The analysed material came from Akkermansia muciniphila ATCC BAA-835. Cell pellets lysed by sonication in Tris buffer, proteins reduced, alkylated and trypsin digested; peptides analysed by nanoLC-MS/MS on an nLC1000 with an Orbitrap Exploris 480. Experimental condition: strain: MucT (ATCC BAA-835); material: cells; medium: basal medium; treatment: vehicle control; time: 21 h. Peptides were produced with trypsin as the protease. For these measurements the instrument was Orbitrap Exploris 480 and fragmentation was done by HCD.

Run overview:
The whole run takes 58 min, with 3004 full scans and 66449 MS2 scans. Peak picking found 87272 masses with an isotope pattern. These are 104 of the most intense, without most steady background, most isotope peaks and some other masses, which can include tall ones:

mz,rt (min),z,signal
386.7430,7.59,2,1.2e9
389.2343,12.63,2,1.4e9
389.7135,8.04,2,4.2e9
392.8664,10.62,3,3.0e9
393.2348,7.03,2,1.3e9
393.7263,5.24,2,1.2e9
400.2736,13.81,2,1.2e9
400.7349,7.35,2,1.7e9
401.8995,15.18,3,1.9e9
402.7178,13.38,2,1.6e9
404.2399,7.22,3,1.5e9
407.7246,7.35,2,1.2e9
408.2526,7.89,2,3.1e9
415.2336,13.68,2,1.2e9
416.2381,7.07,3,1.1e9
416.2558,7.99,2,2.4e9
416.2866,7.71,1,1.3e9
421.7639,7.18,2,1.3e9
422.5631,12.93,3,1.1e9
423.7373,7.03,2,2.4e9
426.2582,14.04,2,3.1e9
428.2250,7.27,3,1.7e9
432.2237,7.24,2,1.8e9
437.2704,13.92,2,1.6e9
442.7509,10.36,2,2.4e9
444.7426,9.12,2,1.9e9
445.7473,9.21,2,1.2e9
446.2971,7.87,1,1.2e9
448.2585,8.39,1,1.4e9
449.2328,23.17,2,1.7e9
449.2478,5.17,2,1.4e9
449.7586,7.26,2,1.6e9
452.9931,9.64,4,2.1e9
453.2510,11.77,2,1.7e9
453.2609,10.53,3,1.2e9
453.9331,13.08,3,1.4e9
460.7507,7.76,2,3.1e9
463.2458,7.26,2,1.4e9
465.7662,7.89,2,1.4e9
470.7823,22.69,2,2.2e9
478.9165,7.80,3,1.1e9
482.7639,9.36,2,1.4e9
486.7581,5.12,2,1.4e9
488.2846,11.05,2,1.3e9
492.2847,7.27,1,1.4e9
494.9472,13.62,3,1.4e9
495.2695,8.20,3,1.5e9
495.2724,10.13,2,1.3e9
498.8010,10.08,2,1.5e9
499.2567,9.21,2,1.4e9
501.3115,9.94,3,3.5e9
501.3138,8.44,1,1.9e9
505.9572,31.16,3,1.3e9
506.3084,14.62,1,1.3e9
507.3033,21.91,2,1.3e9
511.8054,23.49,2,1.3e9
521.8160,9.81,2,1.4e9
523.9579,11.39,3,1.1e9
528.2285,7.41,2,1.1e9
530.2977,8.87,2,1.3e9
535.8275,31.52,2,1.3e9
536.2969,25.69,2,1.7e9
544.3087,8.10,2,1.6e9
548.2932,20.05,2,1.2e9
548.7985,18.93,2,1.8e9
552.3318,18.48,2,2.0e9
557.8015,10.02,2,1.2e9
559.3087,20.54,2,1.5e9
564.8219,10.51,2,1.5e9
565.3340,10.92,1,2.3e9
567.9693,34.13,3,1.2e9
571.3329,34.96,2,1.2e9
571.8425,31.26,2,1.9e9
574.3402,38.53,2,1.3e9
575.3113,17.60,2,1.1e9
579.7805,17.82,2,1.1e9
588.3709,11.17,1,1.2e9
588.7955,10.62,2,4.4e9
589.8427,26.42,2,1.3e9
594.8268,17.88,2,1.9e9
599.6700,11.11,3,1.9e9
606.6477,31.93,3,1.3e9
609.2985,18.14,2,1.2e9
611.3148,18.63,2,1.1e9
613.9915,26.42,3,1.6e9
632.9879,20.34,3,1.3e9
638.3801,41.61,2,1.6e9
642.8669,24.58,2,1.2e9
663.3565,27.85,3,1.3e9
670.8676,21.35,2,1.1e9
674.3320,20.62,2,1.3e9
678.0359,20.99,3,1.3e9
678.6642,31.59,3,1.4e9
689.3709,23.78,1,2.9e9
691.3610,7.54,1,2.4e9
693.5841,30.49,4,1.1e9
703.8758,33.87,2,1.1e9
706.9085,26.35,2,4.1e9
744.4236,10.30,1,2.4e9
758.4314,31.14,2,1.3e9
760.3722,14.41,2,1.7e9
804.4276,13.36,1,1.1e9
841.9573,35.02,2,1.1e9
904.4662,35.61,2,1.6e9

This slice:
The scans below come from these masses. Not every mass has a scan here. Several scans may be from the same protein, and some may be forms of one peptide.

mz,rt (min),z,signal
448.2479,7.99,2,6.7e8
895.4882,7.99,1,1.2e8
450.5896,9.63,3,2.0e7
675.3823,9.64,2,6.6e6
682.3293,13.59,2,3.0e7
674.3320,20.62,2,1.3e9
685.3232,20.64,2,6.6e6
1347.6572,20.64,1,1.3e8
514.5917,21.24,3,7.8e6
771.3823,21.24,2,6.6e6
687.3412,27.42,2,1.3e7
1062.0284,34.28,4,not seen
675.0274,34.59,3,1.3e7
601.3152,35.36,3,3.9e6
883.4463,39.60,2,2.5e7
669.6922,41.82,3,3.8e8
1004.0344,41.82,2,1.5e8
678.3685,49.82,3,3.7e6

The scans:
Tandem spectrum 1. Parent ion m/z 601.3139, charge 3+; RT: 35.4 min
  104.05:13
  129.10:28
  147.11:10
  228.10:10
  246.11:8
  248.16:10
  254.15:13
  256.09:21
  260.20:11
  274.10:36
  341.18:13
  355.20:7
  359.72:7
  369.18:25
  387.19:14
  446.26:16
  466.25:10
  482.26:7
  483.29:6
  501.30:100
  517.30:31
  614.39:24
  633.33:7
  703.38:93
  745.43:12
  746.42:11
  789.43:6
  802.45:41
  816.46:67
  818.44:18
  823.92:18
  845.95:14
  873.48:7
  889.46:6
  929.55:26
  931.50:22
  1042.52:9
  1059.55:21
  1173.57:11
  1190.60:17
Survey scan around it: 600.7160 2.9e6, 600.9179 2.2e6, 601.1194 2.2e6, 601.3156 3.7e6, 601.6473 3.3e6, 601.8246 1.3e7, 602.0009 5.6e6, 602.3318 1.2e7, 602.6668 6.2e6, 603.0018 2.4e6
Annotated peaks: y1+ 147.11; a2+ 129.10; imm. M 104.05
Peptide call: GVAARLQEAADNLMSAGK - toss-up
From: Fructose-bisphosphate aldolase (Amuc_0721, B2UQ23), if the peptide is right
Further peaks fit a co-eluting peptide: ISFRELANAGMIPGVTK (3+), giving y2+ 248.16; y5+ 501.30; y6+ 614.39; b5+ 633.33; y7+ 745.43; b6+ 746.42; y8+ 802.45; y9+ 873.48; b8+ 931.50; b10+ 1059.55; b11+ 1190.60

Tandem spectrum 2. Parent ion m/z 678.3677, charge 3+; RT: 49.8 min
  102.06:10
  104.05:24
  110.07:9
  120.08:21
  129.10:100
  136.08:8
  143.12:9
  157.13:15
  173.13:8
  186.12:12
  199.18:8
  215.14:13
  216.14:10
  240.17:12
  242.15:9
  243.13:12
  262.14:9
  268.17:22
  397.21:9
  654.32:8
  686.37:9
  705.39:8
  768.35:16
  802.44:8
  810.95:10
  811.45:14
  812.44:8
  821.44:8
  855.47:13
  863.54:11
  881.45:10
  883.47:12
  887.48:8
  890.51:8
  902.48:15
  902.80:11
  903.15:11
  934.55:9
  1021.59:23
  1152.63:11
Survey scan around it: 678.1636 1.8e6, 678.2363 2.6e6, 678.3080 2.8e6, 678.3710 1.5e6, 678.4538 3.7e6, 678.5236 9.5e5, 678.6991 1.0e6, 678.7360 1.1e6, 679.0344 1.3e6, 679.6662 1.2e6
Annotated peaks: y8+ 863.54; y10+ 1021.59; y11+ 1152.63; y17++ 883.47; b2+ 268.17; b3+ 397.21; b6+ 654.32; b7+ 768.35; b8+ 881.45; a2+ 240.17; imm. E 102.06; imm. M 104.05; imm. F 120.08
Peptide call: [Delta:H(2)C(2)]-LQEAADNLMSAGKTLFGKI - toss-up
From: Fructose-bisphosphate aldolase (Amuc_0721, B2UQ23), if the peptide is right

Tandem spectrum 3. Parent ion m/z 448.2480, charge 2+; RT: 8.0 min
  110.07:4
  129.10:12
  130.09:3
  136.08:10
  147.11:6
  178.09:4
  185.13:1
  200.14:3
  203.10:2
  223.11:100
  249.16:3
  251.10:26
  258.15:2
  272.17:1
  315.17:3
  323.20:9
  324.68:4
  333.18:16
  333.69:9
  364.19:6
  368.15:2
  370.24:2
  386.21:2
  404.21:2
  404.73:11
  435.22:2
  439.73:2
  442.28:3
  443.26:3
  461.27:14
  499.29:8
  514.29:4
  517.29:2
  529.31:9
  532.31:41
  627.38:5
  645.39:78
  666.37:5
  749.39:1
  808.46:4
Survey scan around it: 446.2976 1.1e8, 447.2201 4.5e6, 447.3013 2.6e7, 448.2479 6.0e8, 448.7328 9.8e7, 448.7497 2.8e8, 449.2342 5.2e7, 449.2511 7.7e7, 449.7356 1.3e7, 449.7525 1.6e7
Annotated peaks: y1+ 147.11; y3+ 333.18; y4+ 461.27; y5+ 532.31; y6+ 645.39; y6++ 323.20; y7+ 808.46; y7++ 404.73; b2+ 251.10; b3+ 364.19; b4+ 435.22; b7+ 749.39; y1-H2O+ 129.10; y1-NH3+ 130.09; y2-H2O+ 258.15; y3-H2O+ 315.17; y4-H2O+ 443.26; y5-H2O+ 514.29; y6-H2O+ 627.38; a2+ 223.11; p-NH3++ 439.73; internal LA 185.13; internal AK 200.14; internal LAKG 370.24; internal AKGE 386.21; imm. Y 136.08
Peptide call: SYLAKGEK - near certain
From: Fructose-bisphosphate aldolase (Amuc_0721, B2UQ23)

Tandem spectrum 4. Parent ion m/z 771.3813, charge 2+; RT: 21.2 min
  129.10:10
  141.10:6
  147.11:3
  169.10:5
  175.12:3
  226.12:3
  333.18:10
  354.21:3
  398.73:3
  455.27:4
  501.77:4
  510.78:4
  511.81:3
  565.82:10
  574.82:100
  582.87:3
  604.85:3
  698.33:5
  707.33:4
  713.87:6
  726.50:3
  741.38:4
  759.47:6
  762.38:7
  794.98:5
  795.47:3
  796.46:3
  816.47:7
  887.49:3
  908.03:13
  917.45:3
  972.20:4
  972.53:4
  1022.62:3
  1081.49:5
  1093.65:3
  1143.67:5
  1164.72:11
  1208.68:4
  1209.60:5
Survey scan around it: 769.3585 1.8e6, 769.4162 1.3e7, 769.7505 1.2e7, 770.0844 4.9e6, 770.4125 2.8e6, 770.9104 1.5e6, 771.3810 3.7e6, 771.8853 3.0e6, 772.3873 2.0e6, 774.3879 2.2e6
Against scan 3, this peptide measures about 646.27 Da heavier. Recurring here: scan 3's y1+ and y3+. Moved by the same mass: scan 3's b4+ to 1081.49 (b9+ here).
Annotated peaks: y1+ 147.11; y3+ 333.18; y10++ 574.82; y12++ 713.87; b9+ 1081.49; b12++ 698.33; y1-H2O+ 129.10; y10-H2O++ 565.82; p-H2O++ 762.38
Peptide call: DYDPRSYLAKGEK - very likely
From: Fructose-bisphosphate aldolase (Amuc_0721, B2UQ23)

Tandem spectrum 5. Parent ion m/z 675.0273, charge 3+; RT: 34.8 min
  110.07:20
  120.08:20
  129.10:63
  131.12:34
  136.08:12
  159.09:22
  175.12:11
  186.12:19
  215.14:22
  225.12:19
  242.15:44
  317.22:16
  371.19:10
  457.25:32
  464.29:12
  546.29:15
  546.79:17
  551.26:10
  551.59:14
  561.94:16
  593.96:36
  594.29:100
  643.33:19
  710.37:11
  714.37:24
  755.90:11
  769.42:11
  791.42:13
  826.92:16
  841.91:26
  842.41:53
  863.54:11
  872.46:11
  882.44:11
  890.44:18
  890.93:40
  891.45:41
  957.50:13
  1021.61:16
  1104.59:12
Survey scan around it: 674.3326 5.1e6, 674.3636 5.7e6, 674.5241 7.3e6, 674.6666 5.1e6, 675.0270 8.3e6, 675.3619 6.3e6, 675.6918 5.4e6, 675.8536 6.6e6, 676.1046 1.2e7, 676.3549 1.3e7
Annotated peaks: y3+ 317.22; y4+ 464.29; y8+ 863.54; y10+ 1021.61; y14++ 755.90; y15++ 791.42; y17++ 891.45; b2+ 242.15; b3+ 371.19; b17++ 882.44; b2-NH3+ 225.12; imm. F 120.08
Peptide call: LQEAADNLM[Oxidation]SAGKTLFGKI - very likely
From: Fructose-bisphosphate aldolase (Amuc_0721, B2UQ23)
Further peaks fit a co-eluting peptide: ATRPTLETSPEWVKQYVAWGAGPR (4+), giving y1+ 175.12; y5+ 457.25; y6+ 643.33; y7+ 714.37; b7+ 769.42; b9+ 957.50

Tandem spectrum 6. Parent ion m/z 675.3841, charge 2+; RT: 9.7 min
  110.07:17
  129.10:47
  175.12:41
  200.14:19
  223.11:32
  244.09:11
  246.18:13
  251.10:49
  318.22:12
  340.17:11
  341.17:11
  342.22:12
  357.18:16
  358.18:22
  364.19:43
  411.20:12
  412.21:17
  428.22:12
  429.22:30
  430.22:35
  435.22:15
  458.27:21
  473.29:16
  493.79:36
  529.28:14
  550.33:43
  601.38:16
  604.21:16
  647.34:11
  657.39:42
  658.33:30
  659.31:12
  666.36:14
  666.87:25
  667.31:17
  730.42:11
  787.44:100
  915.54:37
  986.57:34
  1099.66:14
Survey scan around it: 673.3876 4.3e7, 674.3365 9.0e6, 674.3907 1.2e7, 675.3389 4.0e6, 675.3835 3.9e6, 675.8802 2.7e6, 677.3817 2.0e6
Relative to scan 3, the neutral mass is about 454.27 Da heavier. Shared peaks include that scan's b2+, b3+ and b4+. Shifted by that mass: that scan's y1+ to 601.38 (y6+ here), y3+ to 787.44 (y8+ here), y4+ to 915.54 (y9+ here), y5+ to 986.57 (y10+ here), y6+ to 1099.66 (y11+ here).
Annotated peaks: y1+ 175.12; y5+ 473.29; y6+ 601.38; y7+ 730.42; y8+ 787.44; y9+ 915.54; y9++ 458.27; y10+ 986.57; y10++ 493.79; y11+ 1099.66; y11++ 550.33; b2+ 251.10; b3+ 364.19; b4+ 435.22; a2+ 223.11; p-NH3++ 666.87; internal AK 200.14
Peptide call: SYLAKGEKGVAAR - near certain
From: Fructose-bisphosphate aldolase (Amuc_0721, B2UQ23)

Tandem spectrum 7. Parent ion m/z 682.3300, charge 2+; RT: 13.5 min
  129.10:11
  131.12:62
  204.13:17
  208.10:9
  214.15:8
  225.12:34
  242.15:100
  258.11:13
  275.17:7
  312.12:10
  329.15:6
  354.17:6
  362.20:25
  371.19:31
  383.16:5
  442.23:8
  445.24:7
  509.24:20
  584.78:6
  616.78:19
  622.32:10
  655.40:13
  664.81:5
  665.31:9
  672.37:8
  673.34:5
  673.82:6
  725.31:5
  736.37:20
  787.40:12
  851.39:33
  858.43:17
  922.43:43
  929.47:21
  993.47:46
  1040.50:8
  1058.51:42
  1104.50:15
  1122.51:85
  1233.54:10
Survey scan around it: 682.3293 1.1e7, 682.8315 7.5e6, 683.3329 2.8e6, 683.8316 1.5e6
Annotated peaks: y2+ 204.13; y3+ 275.17; y4+ 362.20; y5+ 509.24; y6+ 622.32; y7+ 736.37; y8+ 851.39; y9+ 922.43; y10+ 993.47; y11+ 1122.51; b2+ 242.15; b3+ 371.19; b4+ 442.23; y1-H2O+ 129.10; y5-CH4SO+ 445.24; y7-CH4SO+ 672.37; y8-CH4SO+ 787.40; y9-CH4SO+ 858.43; y10-CH4SO+ 929.47; y11-CH4SO+ 1058.51; y11-H2O+ 1104.50; y12-NH3+ 1233.54; y12-H2O++ 616.78; b2-NH3+ 225.12; b3-NH3+ 354.17; b7-NH3+ 725.31; a2+ 214.15; p-NH3++ 673.82; internal QE 258.11; internal QEA 329.15
Peptide call: LQEAADNLM[Oxidation]SAGK - near certain
From: Fructose-bisphosphate aldolase (Amuc_0721, B2UQ23)

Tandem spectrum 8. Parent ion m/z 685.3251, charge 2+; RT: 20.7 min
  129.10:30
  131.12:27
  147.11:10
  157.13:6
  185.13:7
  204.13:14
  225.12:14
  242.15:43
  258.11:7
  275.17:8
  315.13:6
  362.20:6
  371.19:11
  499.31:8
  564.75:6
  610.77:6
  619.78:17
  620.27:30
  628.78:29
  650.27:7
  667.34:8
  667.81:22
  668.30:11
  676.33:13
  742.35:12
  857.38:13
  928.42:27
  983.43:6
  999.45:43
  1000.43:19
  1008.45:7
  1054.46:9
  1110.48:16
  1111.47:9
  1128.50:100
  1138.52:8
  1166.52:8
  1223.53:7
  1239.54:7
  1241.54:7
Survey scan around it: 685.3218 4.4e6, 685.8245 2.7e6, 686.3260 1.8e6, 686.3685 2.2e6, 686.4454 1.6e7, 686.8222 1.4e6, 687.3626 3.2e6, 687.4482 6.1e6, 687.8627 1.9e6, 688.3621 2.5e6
Relative to scan 7, the neutral mass is about 5.99 Da heavier. Shared peaks include scan 7's b2+, b3+, y2+, y3+ and y4+. Moved by the same mass: scan 7's y8+ to 857.38, y9+ to 928.42, y10+ to 999.45, y11+ to 1128.50.
Annotated peaks: y1+ 147.11; y2+ 204.13; y3+ 275.17; y4+ 362.20; y8+ 857.38; y9+ 928.42; y10+ 999.45; y11+ 1128.50; y11++ 564.75; y12++ 628.78; b2+ 242.15; b3+ 371.19; b6+ 650.27; b9+ 1008.45; b11+ 1166.52; b12+ 1223.53; y1-H2O+ 129.10; y11-H2O+ 1110.48; y11-NH3+ 1111.47; y12-NH3+ 1239.54; y12-H2O++ 619.78; y12-NH3++ 620.27; b2-NH3+ 225.12; a11+ 1138.52; internal QE 258.11
Peptide call: LQEAADNLMSAGK plus a sodium ion in place of a proton (+21.982 Da), site not determined - very likely
From: Fructose-bisphosphate aldolase (Amuc_0721, B2UQ23)

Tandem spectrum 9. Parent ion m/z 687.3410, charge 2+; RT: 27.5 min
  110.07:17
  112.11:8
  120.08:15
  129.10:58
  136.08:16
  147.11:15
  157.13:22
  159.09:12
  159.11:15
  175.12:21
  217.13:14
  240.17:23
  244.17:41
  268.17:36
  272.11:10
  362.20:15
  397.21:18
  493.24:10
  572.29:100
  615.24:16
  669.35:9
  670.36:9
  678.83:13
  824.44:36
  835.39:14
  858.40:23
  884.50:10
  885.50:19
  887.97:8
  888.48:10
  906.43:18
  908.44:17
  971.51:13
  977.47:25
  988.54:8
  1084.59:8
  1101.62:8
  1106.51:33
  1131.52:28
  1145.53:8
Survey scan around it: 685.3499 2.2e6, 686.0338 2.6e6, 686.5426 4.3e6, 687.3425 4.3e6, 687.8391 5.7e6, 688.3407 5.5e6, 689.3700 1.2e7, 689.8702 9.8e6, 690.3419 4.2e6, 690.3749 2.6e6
Annotated peaks: y1+ 147.11; y4+ 362.20; y5+ 493.24; y8+ 835.39; y9+ 906.43; y10+ 977.47; y11+ 1106.51; b2+ 268.17; b3+ 397.21; y1-H2O+ 129.10; a1+ 112.11; a2+ 240.17; p-NH3++ 678.83
Peptide call: [Delta:H(2)C(2)]-LQEAADNLMSAGK - very likely
From: Fructose-bisphosphate aldolase (Amuc_0721, B2UQ23)

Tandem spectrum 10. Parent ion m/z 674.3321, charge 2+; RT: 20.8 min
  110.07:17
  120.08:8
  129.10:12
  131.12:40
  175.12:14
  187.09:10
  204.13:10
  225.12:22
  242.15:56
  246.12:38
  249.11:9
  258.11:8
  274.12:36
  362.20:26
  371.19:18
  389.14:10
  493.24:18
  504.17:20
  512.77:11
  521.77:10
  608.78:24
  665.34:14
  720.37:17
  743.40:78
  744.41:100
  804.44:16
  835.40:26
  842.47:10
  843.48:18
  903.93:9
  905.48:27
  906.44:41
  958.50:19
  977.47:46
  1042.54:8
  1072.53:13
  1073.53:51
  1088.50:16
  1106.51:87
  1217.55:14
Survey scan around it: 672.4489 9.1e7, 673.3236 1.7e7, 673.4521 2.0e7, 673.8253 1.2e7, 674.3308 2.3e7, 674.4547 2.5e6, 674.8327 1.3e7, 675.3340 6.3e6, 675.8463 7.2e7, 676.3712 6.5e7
Relative to scan 7, this peptide measures about 16.00 Da lighter. Recurring here: that scan's b2+, b3+, y2+ and y4+. Moved by the same mass: scan 7's y5+ to 493.24, y7+ to 720.37, y8+ to 835.40, y9+ to 906.44, y10+ to 977.47.
Annotated peaks: y2+ 204.13; y4+ 362.20; y5+ 493.24; y7+ 720.37; y8+ 835.40; y9+ 906.44; y10+ 977.47; y11+ 1106.51; b2+ 242.15; b3+ 371.19; y1-H2O+ 129.10; y11-H2O+ 1088.50; y12-NH3+ 1217.55; y12-H2O++ 608.78; b2-NH3+ 225.12; internal QE 258.11
Peptide call: LQEAADNLMSAGK - near certain
From: Fructose-bisphosphate aldolase (Amuc_0721, B2UQ23)
Further peaks fit a co-eluting peptide: SWDDVPEDVKR (2+), giving y1+ 175.12; b2+ 274.12; b3+ 389.14; b4+ 504.17; y6+ 743.40; y7+ 842.47; y9+ 1072.53

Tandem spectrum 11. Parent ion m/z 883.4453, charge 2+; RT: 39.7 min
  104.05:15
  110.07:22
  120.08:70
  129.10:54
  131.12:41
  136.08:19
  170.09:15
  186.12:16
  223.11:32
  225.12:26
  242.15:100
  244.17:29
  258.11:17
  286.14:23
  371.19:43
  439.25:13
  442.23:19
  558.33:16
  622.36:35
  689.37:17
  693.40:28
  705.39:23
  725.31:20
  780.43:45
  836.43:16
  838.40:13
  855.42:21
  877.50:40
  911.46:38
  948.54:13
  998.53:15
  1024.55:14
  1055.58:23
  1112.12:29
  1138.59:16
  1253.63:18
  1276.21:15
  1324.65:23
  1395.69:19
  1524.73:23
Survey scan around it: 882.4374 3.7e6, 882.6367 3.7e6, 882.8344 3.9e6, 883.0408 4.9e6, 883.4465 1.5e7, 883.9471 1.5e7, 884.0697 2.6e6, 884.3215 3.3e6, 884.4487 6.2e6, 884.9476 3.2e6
Compared with scan 10, this peptide measures about 418.23 Da heavier. The peaks in common include scan 10's b2+ and b3+. Shifted by that mass: that scan's y2+ to 622.36 (y6+ here), y4+ to 780.43 (y8+ here), y5+ to 911.46 (y9+ here), y7+ to 1138.59 (y11+ here), y8+ to 1253.63 (y12+ here).
Annotated peaks: y2+ 223.11; y6+ 622.36; y8+ 780.43; y9+ 911.46; y10+ 1024.55; y11+ 1138.59; y12+ 1253.63; y13+ 1324.65; y14+ 1395.69; y15+ 1524.73; b2+ 242.15; b3+ 371.19; b4+ 442.23; b8+ 855.42; b2-NH3+ 225.12; b7-NH3+ 725.31; internal GK 186.12; internal QE 258.11; imm. M 104.05; imm. F 120.08
Peptide call: LQEAADNLMSAGKTLFG - near certain
From: Fructose-bisphosphate aldolase (Amuc_0721, B2UQ23)

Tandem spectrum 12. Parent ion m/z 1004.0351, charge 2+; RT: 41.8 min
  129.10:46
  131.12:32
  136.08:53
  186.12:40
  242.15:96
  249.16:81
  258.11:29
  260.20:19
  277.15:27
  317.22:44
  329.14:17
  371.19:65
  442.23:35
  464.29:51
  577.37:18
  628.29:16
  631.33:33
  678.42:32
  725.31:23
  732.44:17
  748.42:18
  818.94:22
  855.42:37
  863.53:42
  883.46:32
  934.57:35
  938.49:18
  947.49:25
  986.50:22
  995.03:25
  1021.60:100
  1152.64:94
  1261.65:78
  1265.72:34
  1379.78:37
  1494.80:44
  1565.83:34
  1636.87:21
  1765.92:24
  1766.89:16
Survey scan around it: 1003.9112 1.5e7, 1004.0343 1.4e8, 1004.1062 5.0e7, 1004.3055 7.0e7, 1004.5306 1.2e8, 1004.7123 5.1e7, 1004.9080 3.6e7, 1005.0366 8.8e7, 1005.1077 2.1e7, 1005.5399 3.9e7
Compared with scan 5, this peptide measures about 16.00 Da lighter. Recurring here: scan 5's b2+, b3+, y3+, y4+, y8+ and y10+. Shifted by that mass, divided by the ion's charge: scan 5's y17++ to 883.46.
Annotated peaks: y2+ 260.20; y3+ 317.22; y4+ 464.29; y5+ 577.37; y6+ 678.42; y8+ 863.53; y9+ 934.57; y10+ 1021.60; y11+ 1152.64; y12+ 1265.72; y13+ 1379.78; y14+ 1494.80; y15+ 1565.83; y16+ 1636.87; y16++ 818.94; y17+ 1765.92; y17++ 883.46; y18++ 947.49; b2+ 242.15; b3+ 371.19; b4+ 442.23; b6+ 628.29; b8+ 855.42; b18++ 938.49; b7-NH3+ 725.31; p-H2O++ 995.03; internal GK 186.12; internal QE 258.11
Peptide call: LQEAADNLMSAGKTLFGKI - near certain
From: Fructose-bisphosphate aldolase (Amuc_0721, B2UQ23)

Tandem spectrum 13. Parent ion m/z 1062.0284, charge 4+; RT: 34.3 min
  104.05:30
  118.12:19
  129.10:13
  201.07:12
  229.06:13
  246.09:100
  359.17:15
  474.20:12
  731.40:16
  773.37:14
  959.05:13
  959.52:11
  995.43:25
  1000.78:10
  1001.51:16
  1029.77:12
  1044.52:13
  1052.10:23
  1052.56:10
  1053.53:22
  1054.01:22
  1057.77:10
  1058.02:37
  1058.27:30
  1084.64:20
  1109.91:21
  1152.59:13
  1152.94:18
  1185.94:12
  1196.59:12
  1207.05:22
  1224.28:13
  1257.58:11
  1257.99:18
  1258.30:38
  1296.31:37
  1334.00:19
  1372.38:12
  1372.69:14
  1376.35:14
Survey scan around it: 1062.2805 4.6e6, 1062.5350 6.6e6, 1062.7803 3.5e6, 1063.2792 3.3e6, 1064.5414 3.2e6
Annotated peaks: y7+ 731.40; y9+ 959.52; y31+++ 1185.94; y32+++ 1224.28; y34+++ 1296.31; y35+++ 1334.00; b2+ 246.09; b3+ 359.17; b4+ 474.20; y1-H2O+ 129.10; b2-NH3+ 229.06; p-NH3++++ 1057.77; imm. M 104.05; p-NH3++++ isotope 1058.02; p-NH3++++ 2nd isotope 1058.27
Peptide call: MNIDTDTQYAFTRPIVSHMC[Propionamide]EHINGVLKIDGEVGNKK - long shot
From: Fructose-bisphosphate aldolase (Amuc_0721, B2UQ23), if the peptide is right

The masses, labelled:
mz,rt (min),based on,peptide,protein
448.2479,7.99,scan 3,SYLAKGEK,Fructose-bisphosphate aldolase (B2UQ23)
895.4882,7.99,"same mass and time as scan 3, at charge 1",SYLAKGEK,Fructose-bisphosphate aldolase (B2UQ23)
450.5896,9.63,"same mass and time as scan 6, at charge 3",SYLAKGEKGVAAR,Fructose-bisphosphate aldolase (B2UQ23)
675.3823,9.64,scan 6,SYLAKGEKGVAAR,Fructose-bisphosphate aldolase (B2UQ23)
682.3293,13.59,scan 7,LQEAADNLM[Oxidation]SAGK,Fructose-bisphosphate aldolase (B2UQ23)
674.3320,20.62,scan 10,LQEAADNLMSAGK,Fructose-bisphosphate aldolase (B2UQ23)
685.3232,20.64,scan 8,LQEAADNLMSAGK with a sodium ion in place of a proton (+21.982 Da) (unlocalised),Fructose-bisphosphate aldolase (B2UQ23)
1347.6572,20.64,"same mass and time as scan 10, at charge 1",LQEAADNLMSAGK,Fructose-bisphosphate aldolase (B2UQ23)
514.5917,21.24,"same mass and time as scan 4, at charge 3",DYDPRSYLAKGEK,Fructose-bisphosphate aldolase (B2UQ23)
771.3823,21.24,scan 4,DYDPRSYLAKGEK,Fructose-bisphosphate aldolase (B2UQ23)
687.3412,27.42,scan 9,[Delta:H(2)C(2)]-LQEAADNLMSAGK,Fructose-bisphosphate aldolase (B2UQ23)
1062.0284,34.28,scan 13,MNIDTDTQYAFTRPIVSHMC[Propionamide]EHINGVLKIDGEVGNKK (only a guess),"Fructose-bisphosphate aldolase (B2UQ23), if the peptide is right"
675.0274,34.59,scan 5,LQEAADNLM[Oxidation]SAGKTLFGKI,Fructose-bisphosphate aldolase (B2UQ23)
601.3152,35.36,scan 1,GVAARLQEAADNLMSAGK (uncertain),"Fructose-bisphosphate aldolase (B2UQ23), if the peptide is right"
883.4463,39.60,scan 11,LQEAADNLMSAGKTLFG,Fructose-bisphosphate aldolase (B2UQ23)
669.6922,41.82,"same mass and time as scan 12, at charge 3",LQEAADNLMSAGKTLFGKI,Fructose-bisphosphate aldolase (B2UQ23)
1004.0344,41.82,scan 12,LQEAADNLMSAGKTLFGKI,Fructose-bisphosphate aldolase (B2UQ23)
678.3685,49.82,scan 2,[Delta:H(2)C(2)]-LQEAADNLMSAGKTLFGKI (only a guess),"Fructose-bisphosphate aldolase (B2UQ23), if the peptide is right"

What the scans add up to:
- Scans 3, 4, 5, 6, 7, 8, 9, 10, 11 and 12: 6 peptides of Fructose-bisphosphate aldolase (Amuc_0721, B2UQ23). These scans cover residues 307-343 of its 343 residues. Scans 1, 2 and 13 may belong here too.